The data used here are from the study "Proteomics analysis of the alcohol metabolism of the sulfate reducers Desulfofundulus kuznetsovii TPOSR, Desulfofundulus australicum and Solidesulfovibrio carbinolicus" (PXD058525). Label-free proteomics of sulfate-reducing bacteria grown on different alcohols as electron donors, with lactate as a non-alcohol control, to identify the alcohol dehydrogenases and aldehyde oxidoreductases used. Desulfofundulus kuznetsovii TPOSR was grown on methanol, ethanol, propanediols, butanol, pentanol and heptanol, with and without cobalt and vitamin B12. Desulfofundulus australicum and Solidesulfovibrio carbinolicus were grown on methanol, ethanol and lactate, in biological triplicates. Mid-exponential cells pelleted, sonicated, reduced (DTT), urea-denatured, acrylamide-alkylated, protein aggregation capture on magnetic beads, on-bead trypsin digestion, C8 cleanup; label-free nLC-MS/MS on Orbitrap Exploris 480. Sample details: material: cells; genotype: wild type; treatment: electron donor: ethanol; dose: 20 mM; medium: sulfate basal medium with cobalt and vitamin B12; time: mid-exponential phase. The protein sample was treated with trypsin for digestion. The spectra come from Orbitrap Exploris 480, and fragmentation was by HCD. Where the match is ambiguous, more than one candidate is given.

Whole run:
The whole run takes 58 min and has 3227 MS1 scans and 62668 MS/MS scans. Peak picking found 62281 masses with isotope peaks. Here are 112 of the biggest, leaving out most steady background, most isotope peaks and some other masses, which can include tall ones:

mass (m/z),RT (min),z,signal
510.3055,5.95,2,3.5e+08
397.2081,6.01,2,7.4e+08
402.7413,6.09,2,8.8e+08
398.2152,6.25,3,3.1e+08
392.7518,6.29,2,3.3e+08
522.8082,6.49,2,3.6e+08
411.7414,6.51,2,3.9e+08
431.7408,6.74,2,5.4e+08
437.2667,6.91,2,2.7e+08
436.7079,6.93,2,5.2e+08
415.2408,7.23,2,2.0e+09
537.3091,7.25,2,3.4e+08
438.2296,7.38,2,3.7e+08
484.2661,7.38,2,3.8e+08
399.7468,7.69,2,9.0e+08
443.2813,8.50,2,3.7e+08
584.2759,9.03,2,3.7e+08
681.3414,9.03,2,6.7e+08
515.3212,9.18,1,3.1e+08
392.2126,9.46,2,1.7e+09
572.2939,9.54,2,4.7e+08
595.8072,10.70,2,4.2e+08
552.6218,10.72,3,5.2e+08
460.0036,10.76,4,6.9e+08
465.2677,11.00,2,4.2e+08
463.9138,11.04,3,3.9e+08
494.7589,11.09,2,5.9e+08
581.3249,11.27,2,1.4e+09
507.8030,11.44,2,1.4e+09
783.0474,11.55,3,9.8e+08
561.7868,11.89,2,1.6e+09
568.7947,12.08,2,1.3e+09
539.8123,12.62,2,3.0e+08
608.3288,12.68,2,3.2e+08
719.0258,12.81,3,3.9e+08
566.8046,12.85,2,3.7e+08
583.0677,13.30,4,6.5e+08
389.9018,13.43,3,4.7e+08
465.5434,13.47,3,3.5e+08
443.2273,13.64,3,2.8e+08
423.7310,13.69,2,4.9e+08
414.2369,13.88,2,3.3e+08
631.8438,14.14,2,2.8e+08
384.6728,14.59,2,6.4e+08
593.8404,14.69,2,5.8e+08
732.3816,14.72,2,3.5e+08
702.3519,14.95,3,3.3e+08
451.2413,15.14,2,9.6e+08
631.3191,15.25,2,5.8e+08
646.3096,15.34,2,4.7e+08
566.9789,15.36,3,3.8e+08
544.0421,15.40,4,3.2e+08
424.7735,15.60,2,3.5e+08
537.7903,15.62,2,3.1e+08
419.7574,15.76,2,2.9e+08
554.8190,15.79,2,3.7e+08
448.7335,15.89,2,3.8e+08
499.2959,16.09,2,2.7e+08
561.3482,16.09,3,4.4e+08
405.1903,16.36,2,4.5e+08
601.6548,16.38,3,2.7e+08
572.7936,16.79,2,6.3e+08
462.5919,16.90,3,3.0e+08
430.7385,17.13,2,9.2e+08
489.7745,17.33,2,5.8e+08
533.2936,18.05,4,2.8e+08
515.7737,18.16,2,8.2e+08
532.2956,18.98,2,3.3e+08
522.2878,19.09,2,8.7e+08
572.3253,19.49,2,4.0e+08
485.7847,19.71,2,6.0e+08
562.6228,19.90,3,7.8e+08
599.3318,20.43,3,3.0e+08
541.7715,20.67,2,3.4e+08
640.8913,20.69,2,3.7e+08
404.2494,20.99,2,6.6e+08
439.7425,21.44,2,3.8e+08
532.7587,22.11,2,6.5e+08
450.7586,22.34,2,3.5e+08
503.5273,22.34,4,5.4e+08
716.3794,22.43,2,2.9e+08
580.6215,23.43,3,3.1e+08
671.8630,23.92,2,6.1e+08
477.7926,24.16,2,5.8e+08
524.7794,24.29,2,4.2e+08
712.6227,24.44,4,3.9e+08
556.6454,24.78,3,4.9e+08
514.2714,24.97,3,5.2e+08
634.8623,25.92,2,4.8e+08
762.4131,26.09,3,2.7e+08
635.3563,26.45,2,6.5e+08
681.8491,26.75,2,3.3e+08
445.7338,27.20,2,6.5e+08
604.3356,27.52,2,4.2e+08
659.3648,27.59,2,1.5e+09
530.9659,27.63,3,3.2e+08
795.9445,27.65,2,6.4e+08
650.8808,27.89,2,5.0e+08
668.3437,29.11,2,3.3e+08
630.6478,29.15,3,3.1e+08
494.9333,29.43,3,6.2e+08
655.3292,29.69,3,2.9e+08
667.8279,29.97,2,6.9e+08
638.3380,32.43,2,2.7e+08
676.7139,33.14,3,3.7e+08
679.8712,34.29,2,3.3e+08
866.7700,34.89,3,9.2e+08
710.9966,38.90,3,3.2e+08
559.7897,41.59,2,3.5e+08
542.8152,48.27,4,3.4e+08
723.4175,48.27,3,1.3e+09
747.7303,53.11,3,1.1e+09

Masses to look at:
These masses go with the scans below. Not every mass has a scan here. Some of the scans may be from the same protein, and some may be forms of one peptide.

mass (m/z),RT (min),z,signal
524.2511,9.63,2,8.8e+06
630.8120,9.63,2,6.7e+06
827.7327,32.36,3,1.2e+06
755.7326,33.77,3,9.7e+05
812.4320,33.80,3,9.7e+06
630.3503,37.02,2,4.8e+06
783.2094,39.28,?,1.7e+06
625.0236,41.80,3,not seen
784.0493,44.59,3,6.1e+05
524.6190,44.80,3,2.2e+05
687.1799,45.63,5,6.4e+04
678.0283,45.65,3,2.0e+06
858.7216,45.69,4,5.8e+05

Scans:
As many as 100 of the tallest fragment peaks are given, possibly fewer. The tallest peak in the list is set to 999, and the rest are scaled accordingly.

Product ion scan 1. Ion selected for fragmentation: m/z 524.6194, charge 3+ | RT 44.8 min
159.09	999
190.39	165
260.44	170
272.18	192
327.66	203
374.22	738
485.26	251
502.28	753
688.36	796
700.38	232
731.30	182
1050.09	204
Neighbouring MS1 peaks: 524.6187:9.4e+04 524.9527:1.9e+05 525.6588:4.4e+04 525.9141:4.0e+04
Putative IDs:
* WIDTLAALWQAGAR (0.90)
Interpreted peaks: 159.09 = immonium W, 688.36 = y6, 502.28 = y5, 374.22 = y4, 485.26 = y5-NH3, 700.38 = b6, 272.18 = a2

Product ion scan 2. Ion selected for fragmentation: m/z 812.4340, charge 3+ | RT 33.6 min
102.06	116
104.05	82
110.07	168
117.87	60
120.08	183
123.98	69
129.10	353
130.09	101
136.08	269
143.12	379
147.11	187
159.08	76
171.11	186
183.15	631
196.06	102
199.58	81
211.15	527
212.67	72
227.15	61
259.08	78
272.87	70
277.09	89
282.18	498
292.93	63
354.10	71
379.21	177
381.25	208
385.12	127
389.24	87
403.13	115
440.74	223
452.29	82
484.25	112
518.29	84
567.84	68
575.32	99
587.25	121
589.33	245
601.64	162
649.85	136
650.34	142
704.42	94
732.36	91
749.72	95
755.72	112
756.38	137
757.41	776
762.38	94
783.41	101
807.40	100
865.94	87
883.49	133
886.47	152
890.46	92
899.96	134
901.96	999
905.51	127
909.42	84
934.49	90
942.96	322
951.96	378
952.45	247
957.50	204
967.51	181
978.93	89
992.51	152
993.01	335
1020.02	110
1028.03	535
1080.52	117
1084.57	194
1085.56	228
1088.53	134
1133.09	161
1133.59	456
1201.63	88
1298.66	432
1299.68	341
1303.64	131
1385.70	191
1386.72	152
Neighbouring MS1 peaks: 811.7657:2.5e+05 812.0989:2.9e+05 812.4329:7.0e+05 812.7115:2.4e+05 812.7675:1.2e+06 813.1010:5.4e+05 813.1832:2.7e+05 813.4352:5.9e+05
Putative IDs:
* AVPLAVSGAFHSPLMAEPAAELEK (0.99)
Interpreted peaks: 757.41 = y7, 1028.03 = y20++, 282.18 = int PLA, 1298.66 = y12, 143.12 = a2, 129.10 = y1-H2O, 993.01 = y19++ iso1, 942.96 = y18++, 589.33 = y5, 381.25 = b4, 957.50 = y9, 1084.57 = y21++, 1385.70 = y13, 147.11 = y1, 171.11 = b2, 120.08 = immonium F, 379.21 = y7++, 110.07 = immonium H, 1133.09 = y22++, 886.47 = y8, 992.51 = y19++, 650.34 = y12++ iso1, 649.85 = y12++, 1088.53 = y10, 102.06 = immonium E, 130.09 = y1-NH3, 890.46 = y17-H2O++, 1201.63 = y11, 389.24 = y3, 518.29 = y4, 452.29 = b5, 104.05 = immonium M

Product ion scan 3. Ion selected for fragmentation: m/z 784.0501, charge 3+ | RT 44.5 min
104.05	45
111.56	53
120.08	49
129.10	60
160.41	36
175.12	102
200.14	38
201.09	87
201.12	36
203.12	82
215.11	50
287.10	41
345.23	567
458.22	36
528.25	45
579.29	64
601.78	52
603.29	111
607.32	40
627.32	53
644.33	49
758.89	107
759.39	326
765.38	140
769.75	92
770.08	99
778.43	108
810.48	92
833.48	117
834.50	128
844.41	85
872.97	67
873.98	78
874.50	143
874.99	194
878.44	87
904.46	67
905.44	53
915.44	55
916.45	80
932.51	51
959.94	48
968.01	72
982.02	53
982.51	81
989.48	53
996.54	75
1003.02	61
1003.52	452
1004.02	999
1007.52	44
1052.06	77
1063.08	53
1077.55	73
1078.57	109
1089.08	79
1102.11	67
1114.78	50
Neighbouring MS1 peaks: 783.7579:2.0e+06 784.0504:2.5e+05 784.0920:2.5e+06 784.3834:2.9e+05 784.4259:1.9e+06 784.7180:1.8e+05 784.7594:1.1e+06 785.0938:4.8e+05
Putative IDs:
* GMGRELAEASAEAAQLWTMAEK (0.90)
Interpreted peaks: 765.38 = y6, 878.44 = y7, 844.41 = b8, 1077.55 = y9, 579.29 = y5, 129.10 = y1-H2O, 915.44 = b9, 989.48 = y8-NH3, 601.78 = b12++, 644.33 = b6, 104.05 = immonium M, 528.25 = b11-H2O++, 458.22 = b9++

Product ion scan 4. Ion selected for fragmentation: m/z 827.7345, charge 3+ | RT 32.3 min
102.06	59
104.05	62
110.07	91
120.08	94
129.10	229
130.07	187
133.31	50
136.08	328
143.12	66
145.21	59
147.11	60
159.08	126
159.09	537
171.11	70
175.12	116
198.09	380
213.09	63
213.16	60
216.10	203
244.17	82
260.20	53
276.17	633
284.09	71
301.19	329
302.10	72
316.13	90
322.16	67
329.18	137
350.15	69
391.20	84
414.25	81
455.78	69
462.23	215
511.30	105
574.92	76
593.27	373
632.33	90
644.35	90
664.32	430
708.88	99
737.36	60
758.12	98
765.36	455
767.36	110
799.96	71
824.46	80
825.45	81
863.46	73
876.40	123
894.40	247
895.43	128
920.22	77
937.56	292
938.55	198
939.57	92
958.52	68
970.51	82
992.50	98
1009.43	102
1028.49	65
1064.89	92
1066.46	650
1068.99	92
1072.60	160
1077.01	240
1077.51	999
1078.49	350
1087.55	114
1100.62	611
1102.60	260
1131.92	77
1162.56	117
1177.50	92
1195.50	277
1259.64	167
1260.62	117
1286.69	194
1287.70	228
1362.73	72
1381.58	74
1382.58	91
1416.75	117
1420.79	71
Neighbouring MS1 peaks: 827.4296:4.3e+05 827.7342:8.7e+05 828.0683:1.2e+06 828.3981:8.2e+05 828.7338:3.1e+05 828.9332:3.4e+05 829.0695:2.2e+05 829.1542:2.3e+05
Putative IDs:
* ASGLPLREIYWEGDETAMADTR (0.99)
Interpreted peaks: 1066.46 = y10, 276.17 = y2, 1100.62 = b10, 159.09 = immonium W, 765.36 = y7, 664.32 = y6, 198.09 = b3-H2O, 593.27 = y5, 301.19 = a4, 136.08 = immonium Y, 937.56 = b9, 1195.50 = y11, 894.40 = y8, 1077.01 = y18++, 1287.70 = b11 iso1, 462.23 = y4, 216.10 = b3, 1286.69 = b11, 329.18 = b4, 159.08 = b2, 876.40 = y8-H2O, 175.12 = y1, 1009.43 = y9, 1177.50 = y11-H2O, 1382.58 = y12 iso1, 316.13 = int WE, 391.20 = y3, 824.46 = b8, 1381.58 = y12, 302.10 = int EGD, 284.09 = int EGD-H2O, 171.11 = int GL, 350.15 = int YW, 322.16 = int YW-CO, 143.12 = int GL-CO, 1028.49 = y17++, 104.05 = immonium M, 102.06 = immonium E

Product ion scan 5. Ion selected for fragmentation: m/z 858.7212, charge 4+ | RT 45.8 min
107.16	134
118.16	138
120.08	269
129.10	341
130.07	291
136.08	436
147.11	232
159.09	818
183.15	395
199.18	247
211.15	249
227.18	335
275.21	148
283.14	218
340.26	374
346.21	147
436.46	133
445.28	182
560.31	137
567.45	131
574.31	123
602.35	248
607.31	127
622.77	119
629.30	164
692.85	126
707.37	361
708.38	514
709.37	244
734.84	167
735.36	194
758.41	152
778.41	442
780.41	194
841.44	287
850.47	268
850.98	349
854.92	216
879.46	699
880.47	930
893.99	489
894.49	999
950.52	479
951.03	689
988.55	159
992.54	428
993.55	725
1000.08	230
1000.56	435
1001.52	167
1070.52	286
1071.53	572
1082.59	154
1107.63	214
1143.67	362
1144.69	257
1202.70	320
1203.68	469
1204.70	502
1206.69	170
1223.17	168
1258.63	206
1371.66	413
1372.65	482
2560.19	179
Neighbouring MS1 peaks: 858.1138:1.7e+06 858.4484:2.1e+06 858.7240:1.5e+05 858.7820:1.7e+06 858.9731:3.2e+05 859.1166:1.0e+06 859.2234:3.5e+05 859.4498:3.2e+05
Putative IDs:
* ILLVANYNSPGQYVLSGEAEAVEAAAALVKDKK (0.90)
Interpreted peaks: 894.49 = y18++ iso1, 893.99 = y18++, 950.52 = y19++, 136.08 = immonium Y, 340.26 = b3, 1143.67 = y11, 129.10 = y1-H2O, 227.18 = b2, 841.44 = y17-H2O++, 850.47 = y17++, 199.18 = a2, 147.11 = y1, 988.55 = b9, 275.21 = y2
Further peaks fit a co-eluting peptide: KYDLSFSTGAWNPLLTAFDVQAK/3 at m/z 858.11, with 346.21 = y3, 445.28 = y4, 560.31 = y5, 607.31 = b5, 707.37 = y6, 778.41 = y7, 879.46 = y8, 992.54 = y9, 1070.52 = b10

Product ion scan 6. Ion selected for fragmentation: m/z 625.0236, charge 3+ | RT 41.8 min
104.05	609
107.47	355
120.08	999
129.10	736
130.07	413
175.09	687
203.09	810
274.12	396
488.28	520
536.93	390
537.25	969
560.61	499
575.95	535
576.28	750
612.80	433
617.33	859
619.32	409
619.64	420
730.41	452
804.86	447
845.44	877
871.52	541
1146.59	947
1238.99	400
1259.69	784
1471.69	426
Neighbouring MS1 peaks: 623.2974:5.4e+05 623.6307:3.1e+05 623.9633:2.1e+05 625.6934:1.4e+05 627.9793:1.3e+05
Putative IDs:
* MAAVLKLSLTDIEDVVR (0.99)
Interpreted peaks: 1146.59 = y10, 845.44 = y7, 617.33 = y5, 203.09 = b2, 1259.69 = y11, 175.09 = a2, 104.05 = immonium M, 871.52 = y16++, 488.28 = y4, 730.41 = y6, 274.12 = b3

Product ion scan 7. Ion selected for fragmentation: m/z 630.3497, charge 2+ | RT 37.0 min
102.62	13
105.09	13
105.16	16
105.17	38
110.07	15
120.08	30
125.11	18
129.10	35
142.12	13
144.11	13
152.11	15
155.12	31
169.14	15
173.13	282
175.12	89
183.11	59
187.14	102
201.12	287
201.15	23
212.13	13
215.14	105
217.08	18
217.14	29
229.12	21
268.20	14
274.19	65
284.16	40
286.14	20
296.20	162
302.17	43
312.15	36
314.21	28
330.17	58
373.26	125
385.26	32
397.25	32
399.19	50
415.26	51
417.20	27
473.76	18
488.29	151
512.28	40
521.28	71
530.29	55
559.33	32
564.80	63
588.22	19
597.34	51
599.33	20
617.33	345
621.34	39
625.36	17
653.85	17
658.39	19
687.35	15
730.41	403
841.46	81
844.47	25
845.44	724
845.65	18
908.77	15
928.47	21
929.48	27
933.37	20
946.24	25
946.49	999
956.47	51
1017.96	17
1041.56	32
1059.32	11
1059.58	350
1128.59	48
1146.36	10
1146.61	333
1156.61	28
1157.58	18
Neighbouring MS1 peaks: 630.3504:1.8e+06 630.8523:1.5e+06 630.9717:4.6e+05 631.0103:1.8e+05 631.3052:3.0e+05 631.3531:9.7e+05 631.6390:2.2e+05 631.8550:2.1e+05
Compared with scan 6, this peptide measures about 613.36 Da lighter. Shared peaks include scan 6's y4, y5, y6, y7 and y10.
Putative IDs:
* LSLTDIEDVVR (0.99)
Interpreted peaks: 946.49 = y8, 845.44 = y7, 730.41 = y6, 1059.58 = y9, 617.33 = y5, 1146.61 = y10, 201.12 = b2, 173.13 = a2, 296.20 = b3-H2O, 488.29 = y4, 373.26 = y3, 215.14 = int LT, 187.14 = int LT-CO, 175.12 = y1, 521.28 = y9-H2O++, 274.19 = y2, 564.80 = y10-H2O++, 183.11 = b2-H2O, 330.17 = int LTD, 530.29 = b5, 415.26 = b4, 1128.59 = y10-H2O, 302.17 = int SLT, 512.28 = b5-H2O, 284.16 = int SLT-H2O, 621.34 = prec-H2O++, 1041.56 = y9-H2O, 397.25 = b4-H2O, 314.21 = b3, 417.20 = int SLTD, 229.12 = int DI, 928.47 = y8-H2O, 217.08 = int TD, 625.36 = b6-H2O
Further peaks fit a co-eluting peptide: FGHDMFDTVPFPDIPR/3 at m/z 630.97, with 385.26 = y3, 588.22 = b5, 597.34 = y5, 841.46 = y7, 1156.61 = y10

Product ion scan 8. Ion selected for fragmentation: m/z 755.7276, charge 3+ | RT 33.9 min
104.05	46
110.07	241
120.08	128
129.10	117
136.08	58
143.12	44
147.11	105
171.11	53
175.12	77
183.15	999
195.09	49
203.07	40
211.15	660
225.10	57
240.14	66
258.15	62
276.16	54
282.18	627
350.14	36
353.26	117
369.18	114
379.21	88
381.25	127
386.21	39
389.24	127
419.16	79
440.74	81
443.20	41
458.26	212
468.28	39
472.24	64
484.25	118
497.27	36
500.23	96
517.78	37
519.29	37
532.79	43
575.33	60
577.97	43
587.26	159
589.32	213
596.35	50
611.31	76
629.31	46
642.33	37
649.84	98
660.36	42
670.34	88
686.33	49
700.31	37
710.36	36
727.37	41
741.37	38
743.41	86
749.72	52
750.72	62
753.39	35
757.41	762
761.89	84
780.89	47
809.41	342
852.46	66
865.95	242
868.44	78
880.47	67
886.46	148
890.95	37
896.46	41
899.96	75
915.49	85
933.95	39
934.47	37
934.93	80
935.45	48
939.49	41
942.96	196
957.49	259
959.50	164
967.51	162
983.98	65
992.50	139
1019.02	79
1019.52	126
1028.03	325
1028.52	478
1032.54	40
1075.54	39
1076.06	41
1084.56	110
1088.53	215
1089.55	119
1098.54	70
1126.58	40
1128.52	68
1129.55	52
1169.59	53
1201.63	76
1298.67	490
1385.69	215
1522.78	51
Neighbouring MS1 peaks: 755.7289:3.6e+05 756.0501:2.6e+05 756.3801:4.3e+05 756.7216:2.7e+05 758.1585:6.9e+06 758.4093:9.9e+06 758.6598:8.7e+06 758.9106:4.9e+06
Compared with scan 2, the neutral mass is about 170.12 Da lighter. The peaks in common include scan 2's y11, y12, y12++, y13, y18++, y19++, y20++ and y21++.
Putative IDs:
* PLAVSGAFHSPLMAEPAAELEK (0.99)
Interpreted peaks: 183.15 = a2, 757.41 = y7, 211.15 = b2, 282.18 = b3, 1298.67 = y12, 1028.52 = y20++ iso1, 1028.03 = y20++, 957.49 = y9, 110.07 = immonium H, 1088.53 = y10, 1385.69 = y13, 589.32 = y5, 942.96 = y18++, 967.51 = b10, 886.46 = y8, 992.50 = y19++, 120.08 = immonium F, 389.24 = y3, 381.25 = b4, 1019.52 = y20-NH3++, 484.25 = b10++, 129.10 = y1-H2O, 353.26 = a4, 369.18 = int AEPA, 1084.56 = y21++, 147.11 = y1, 649.84 = y12++, 379.21 = y7++, 743.41 = b8, 761.89 = y14++, 440.74 = b9++, 1019.02 = y20-H2O++, 868.44 = y8-H2O, 1201.63 = y11, 611.31 = int PAAELE, 880.47 = b9, 240.14 = int PAA, 983.98 = y19-NH3++, 258.15 = y2-H2O, 225.10 = int HS, 276.16 = y2, 171.11 = int AV, 749.72 = prec-H2O+++, 1522.78 = y14, 596.35 = b7, 104.05 = immonium M, 143.12 = int AV-CO, 532.79 = b11++, 660.36 = y6, 939.49 = y9-H2O, 1076.06 = y21-NH3++, 933.95 = y18-H2O++, 468.28 = b5, 1075.54 = y21-H2O++, 890.95 = y17-NH3++, 934.47 = y18-NH3++, 753.39 = y14-NH3++

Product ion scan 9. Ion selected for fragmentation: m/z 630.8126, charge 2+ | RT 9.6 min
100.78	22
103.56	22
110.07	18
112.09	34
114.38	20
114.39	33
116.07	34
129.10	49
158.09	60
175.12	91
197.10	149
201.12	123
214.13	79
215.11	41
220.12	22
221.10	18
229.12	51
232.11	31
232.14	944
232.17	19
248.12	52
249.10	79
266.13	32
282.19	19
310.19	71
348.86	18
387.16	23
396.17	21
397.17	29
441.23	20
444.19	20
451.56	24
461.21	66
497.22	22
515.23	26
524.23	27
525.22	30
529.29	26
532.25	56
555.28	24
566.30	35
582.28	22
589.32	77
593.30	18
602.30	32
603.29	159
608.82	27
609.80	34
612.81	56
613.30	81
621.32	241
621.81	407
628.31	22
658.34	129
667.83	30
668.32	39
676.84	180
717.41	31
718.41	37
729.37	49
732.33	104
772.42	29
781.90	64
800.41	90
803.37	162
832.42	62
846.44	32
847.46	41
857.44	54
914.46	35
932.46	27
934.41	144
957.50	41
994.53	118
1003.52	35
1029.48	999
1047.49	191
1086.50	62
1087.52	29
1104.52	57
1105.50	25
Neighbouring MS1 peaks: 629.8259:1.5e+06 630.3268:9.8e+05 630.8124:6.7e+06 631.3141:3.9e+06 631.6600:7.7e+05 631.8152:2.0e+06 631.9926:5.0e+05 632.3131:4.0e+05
Putative IDs:
* GRLMAEAAGGDGR (0.99)
Interpreted peaks: 1029.48 = b11, 232.14 = y2, 621.81 = prec-H2O++, 1047.49 = y11, 803.37 = y9, 603.29 = y7, 197.10 = b2-NH3, 934.41 = y10, 658.34 = b6, 732.33 = y8, 175.12 = y1, 800.41 = b8, 214.13 = b2, 310.19 = b3-NH3, 461.21 = y5, 1086.50 = b12, 158.09 = y1-NH3, 532.25 = y6, 857.44 = b9, 729.37 = b7, 215.11 = y2-NH3, 914.46 = b10, 112.09 = immonium R-NH3, 602.30 = y12++, 772.42 = a8, 515.23 = y6-NH3, 529.29 = b5, 387.16 = y4-NH3, 441.23 = b4-NH3, 444.19 = y5-NH3

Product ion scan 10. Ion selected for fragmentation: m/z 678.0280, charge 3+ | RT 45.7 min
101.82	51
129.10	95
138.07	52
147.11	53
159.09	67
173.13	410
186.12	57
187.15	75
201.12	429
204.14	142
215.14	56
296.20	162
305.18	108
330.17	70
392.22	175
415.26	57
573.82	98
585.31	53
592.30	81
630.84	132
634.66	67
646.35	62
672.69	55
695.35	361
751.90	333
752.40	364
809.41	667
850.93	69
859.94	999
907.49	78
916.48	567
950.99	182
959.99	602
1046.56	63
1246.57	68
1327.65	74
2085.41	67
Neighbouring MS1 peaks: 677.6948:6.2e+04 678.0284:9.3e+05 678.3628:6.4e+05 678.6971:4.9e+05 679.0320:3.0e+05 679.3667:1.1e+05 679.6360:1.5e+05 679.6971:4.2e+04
Against scan 7, this peptide measures about 772.38 Da heavier. The peaks in common include that scan's b2 and b4. Moved by the same mass: scan 7's y2 to 1046.56 (y10 here).
Putative IDs:
* LSLTDIEDVVRQAAESTGK (0.99)
Interpreted peaks: 859.94 = y16++, 809.41 = y15++, 959.99 = y18++, 916.48 = y17++, 201.12 = b2, 173.13 = a2, 752.40 = y14++ iso1, 695.35 = y13++, 751.90 = y14++, 950.99 = y18-H2O++, 392.22 = y4, 296.20 = b3-H2O, 204.14 = y2, 630.84 = y12++, 305.18 = y3, 129.10 = y1-H2O, 592.30 = y6, 187.15 = int LT-CO, 850.93 = y16-H2O++, 1046.56 = y10, 415.26 = b4, 186.12 = y2-H2O, 215.14 = int LT, 147.11 = y1

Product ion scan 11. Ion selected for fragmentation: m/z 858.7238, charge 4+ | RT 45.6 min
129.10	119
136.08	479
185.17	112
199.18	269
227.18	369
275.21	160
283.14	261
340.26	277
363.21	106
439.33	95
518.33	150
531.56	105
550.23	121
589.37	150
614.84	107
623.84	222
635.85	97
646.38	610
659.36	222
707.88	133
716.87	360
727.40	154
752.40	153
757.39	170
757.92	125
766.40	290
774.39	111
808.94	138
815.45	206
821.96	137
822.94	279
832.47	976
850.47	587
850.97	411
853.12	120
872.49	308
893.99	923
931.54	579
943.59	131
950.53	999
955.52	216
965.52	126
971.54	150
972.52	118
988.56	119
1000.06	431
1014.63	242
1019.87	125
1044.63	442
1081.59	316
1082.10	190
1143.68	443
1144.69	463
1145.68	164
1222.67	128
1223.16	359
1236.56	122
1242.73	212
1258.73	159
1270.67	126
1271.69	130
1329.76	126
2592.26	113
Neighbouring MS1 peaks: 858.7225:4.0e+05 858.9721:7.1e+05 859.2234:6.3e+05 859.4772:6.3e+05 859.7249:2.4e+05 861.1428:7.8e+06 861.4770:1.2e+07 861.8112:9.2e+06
Same precursor as scan 5 and at about the same time. Shared peaks include scan 5's b2, b3, b9, y2, y11, y17++, y18++ and y19++.
Putative IDs:
* ILLVANYNSPGQYVLSGEAEAVEAAAALVKDKK (0.99)
Interpreted peaks: 950.53 = y19++, 893.99 = y18++, 850.47 = y17++, 136.08 = immonium Y, 1144.69 = y11 iso1, 1143.68 = y11, 1000.06 = y20++, 227.18 = b2, 1081.59 = y21++, 340.26 = b3, 199.18 = a2, 283.14 = int PGQ, 1014.63 = y10, 1242.73 = y12, 815.45 = y24+++, 275.21 = y2, 971.54 = b9-NH3, 518.33 = y4, 821.96 = y16++, 943.59 = y9, 1222.67 = y24++, 1270.67 = b12, 129.10 = y1-H2O, 988.56 = b9, 439.33 = b4
Further peaks fit a co-eluting peptide: MLTRPQLDKYADVLVWGLLTSR/3 at m/z 859.14, with 727.40 = b6, 832.47 = y7, 1044.63 = y9, 1258.73 = y11, 1329.76 = y12

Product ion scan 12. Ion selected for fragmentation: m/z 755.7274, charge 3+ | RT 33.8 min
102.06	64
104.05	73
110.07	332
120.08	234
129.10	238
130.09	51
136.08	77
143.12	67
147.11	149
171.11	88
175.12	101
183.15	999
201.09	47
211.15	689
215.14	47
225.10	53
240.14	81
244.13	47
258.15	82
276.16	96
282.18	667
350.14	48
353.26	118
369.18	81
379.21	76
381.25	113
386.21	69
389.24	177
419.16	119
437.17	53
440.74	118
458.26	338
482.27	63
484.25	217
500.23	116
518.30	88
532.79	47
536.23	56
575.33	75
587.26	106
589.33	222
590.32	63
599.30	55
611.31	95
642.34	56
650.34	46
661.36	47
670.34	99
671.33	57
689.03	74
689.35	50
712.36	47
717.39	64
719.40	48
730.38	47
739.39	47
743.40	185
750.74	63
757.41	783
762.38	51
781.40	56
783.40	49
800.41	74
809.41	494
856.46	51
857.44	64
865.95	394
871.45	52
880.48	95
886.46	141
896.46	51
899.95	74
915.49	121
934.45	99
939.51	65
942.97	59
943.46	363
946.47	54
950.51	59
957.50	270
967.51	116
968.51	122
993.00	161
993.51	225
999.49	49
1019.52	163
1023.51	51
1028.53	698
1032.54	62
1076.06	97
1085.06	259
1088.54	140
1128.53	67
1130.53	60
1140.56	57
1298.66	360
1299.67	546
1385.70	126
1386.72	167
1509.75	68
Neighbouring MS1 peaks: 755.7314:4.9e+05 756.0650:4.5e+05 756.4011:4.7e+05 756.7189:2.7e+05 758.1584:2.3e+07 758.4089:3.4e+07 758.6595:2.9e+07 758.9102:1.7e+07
Same precursor as scan 8 and at about the same time. Shared peaks include scan 8's y7, y7++, y8, y9, y10, y12, y13 and y18++.
Putative IDs:
* PLAVSGAFHSPLMAEPAAELEK (0.99)
Interpreted peaks: 183.15 = a2, 757.41 = y7, 211.15 = b2, 282.18 = b3, 1299.67 = y12 iso1, 1298.66 = y12, 110.07 = immonium H, 957.50 = y9, 129.10 = y1-H2O, 120.08 = immonium F, 589.33 = y5, 484.25 = b10++, 389.24 = y3, 1019.52 = y20-NH3++, 147.11 = y1, 886.46 = y8, 1088.54 = y10, 1385.70 = y13, 968.51 = b10 iso1, 440.74 = b9++, 353.26 = a4, 967.51 = b10, 381.25 = b4, 934.45 = y18-NH3++, 1076.06 = y21-NH3++, 276.16 = y2, 611.31 = int PAAELE, 880.48 = b9, 171.11 = int AV, 518.30 = y4, 258.15 = y2-H2O, 240.14 = int PAA, 369.18 = int AEPA, 379.21 = y7++, 104.05 = immonium M, 143.12 = int AV-CO, 939.51 = a10, 102.06 = immonium E, 482.27 = int PAAEL, 942.97 = y18++, 642.34 = y6-H2O, 225.10 = int HS, 130.09 = y1-NH3, 244.13 = int VSG, 532.79 = b11++, 201.09 = int AE

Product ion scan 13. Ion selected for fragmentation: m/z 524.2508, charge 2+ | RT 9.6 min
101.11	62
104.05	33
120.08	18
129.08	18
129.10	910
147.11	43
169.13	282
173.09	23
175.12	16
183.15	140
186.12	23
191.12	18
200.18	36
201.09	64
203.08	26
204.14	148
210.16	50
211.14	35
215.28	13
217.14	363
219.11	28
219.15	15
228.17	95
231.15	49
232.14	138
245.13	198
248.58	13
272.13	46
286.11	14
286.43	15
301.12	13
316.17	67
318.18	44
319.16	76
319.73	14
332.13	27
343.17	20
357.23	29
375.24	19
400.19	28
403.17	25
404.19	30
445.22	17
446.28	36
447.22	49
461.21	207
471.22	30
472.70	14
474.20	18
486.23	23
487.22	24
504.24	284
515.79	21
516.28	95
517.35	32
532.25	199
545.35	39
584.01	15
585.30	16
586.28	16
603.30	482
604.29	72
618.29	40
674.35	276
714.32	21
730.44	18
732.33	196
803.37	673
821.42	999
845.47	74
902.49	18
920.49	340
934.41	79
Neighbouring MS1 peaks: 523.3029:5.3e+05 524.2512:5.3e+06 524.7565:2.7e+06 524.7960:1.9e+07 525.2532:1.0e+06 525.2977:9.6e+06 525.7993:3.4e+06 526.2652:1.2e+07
Relative to scan 9, the neutral mass is about 213.12 Da lighter. The peaks in common include that scan's y1, y2, y5, y6, y8, y9 and y10. Shifted by that mass: that scan's b5 to 316.17 (b3 here), b6 to 445.22 (b4 here).
Putative IDs:
* LMAEAAGGDGR (0.99)
Interpreted peaks: 803.37 = y9, 217.14 = a2, 461.21 = y5, 532.25 = y6, 245.13 = b2, 732.33 = y8, 232.14 = y2, 934.41 = y10, 316.17 = b3, 272.13 = int AEA, 104.05 = immonium M, 404.19 = y4, 332.13 = int MAE, 403.17 = int MAEA, 714.32 = y8-H2O, 445.22 = b4, 175.12 = y1, 301.12 = int AGGD
Further peaks fit a co-eluting peptide: KVFAVGQDGK/2 at m/z 524.80, with 147.11 = y1, 204.14 = y2, 228.17 = b2, 319.16 = y3, 375.24 = b3, 446.28 = b4, 447.22 = y4, 504.24 = y5, 545.35 = b5, 674.35 = y7, 821.42 = y8, 920.49 = y9

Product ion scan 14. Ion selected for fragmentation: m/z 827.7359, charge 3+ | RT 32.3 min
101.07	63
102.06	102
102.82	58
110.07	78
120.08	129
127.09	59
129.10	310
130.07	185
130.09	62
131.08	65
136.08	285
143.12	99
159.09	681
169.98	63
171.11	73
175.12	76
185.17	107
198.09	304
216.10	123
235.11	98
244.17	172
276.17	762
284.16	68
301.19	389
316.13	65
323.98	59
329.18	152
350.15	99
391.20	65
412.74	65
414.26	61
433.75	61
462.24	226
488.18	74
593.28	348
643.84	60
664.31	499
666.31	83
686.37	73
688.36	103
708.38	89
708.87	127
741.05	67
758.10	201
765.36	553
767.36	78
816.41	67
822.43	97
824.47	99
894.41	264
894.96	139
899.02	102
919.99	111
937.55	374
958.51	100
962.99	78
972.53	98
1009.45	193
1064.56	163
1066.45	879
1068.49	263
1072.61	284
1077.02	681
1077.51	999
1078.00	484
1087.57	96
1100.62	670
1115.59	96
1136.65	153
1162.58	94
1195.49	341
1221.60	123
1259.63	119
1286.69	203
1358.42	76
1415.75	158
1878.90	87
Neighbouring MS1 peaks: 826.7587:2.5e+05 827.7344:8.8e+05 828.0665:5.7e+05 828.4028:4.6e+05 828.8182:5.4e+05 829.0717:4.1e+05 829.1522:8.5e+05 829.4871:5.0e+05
Same precursor as scan 4 and at about the same time. The peaks in common include that scan's y5, y6, y7, y8, y9, y10, y11 and y18++.
Putative IDs:
* ASGLPLREIYWEGDETAMADTR (0.99)
Interpreted peaks: 1066.45 = y10, 276.17 = y2, 159.09 = immonium W, 1077.02 = y18++, 1100.62 = b10, 765.36 = y7, 664.31 = y6, 301.19 = a4, 937.55 = b9, 593.28 = y5, 1195.49 = y11, 198.09 = b3-H2O, 136.08 = immonium Y, 894.41 = y8, 1068.49 = y18-NH3++, 462.24 = y4, 1286.69 = b11, 1009.45 = y9, 1415.75 = b12, 329.18 = b4, 216.10 = b3, 102.06 = immonium E, 143.12 = int GL-CO, 350.15 = int YW, 824.47 = b8, 708.38 = b12++, 175.12 = y1, 488.18 = int WEGD, 171.11 = int GL, 412.74 = b8++, 131.08 = a2, 391.20 = y3

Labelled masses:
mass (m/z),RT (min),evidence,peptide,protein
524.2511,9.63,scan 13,LMAEAAGGDGR,Malonyl CoA-acyl carrier protein transacylase (A0A4P6I1T6)
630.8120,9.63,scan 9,GRLMAEAAGGDGR,Malonyl CoA-acyl carrier protein transacylase (A0A4P6I1T6)
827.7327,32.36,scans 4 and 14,ASGLPLREIYWEGDETAMADTR,Malonyl CoA-acyl carrier protein transacylase (A0A4P6I1T6)
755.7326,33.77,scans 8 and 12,PLAVSGAFHSPLMAEPAAELEK,Malonyl CoA-acyl carrier protein transacylase (A0A4P6I1T6)
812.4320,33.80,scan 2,AVPLAVSGAFHSPLMAEPAAELEK,Malonyl CoA-acyl carrier protein transacylase (A0A4P6I1T6)
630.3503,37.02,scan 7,LSLTDIEDVVR,Malonyl CoA-acyl carrier protein transacylase (A0A4P6I1T6)
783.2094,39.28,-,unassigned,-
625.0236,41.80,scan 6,MAAVLKLSLTDIEDVVR,Malonyl CoA-acyl carrier protein transacylase (A0A4P6I1T6)
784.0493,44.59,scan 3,GMGRELAEASAEAAQLWTMAEK,Malonyl CoA-acyl carrier protein transacylase (A0A4P6I1T6)
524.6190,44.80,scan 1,WIDTLAALWQAGAR,Malonyl CoA-acyl carrier protein transacylase (A0A4P6I1T6)
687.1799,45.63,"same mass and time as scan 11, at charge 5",ILLVANYNSPGQYVLSGEAEAVEAAAALVKDKK,Malonyl CoA-acyl carrier protein transacylase (A0A4P6I1T6)
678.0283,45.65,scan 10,LSLTDIEDVVRQAAESTGK,Malonyl CoA-acyl carrier protein transacylase (A0A4P6I1T6)
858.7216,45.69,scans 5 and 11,ILLVANYNSPGQYVLSGEAEAVEAAAALVKDKK,Malonyl CoA-acyl carrier protein transacylase (A0A4P6I1T6)

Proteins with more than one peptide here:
- Scans 1, 2, 3, 4, 5, 6, 7, 8, 9, 10, 11, 12, 13 and 14: 11 peptides of Malonyl CoA-acyl carrier protein transacylase (C3Y92_11225, A0A4P6I1T6, Solidesulfovibrio carbinolicus). These scans cover residues 21-64, 121-191, 194-217 and 261-274 of its 316 residues.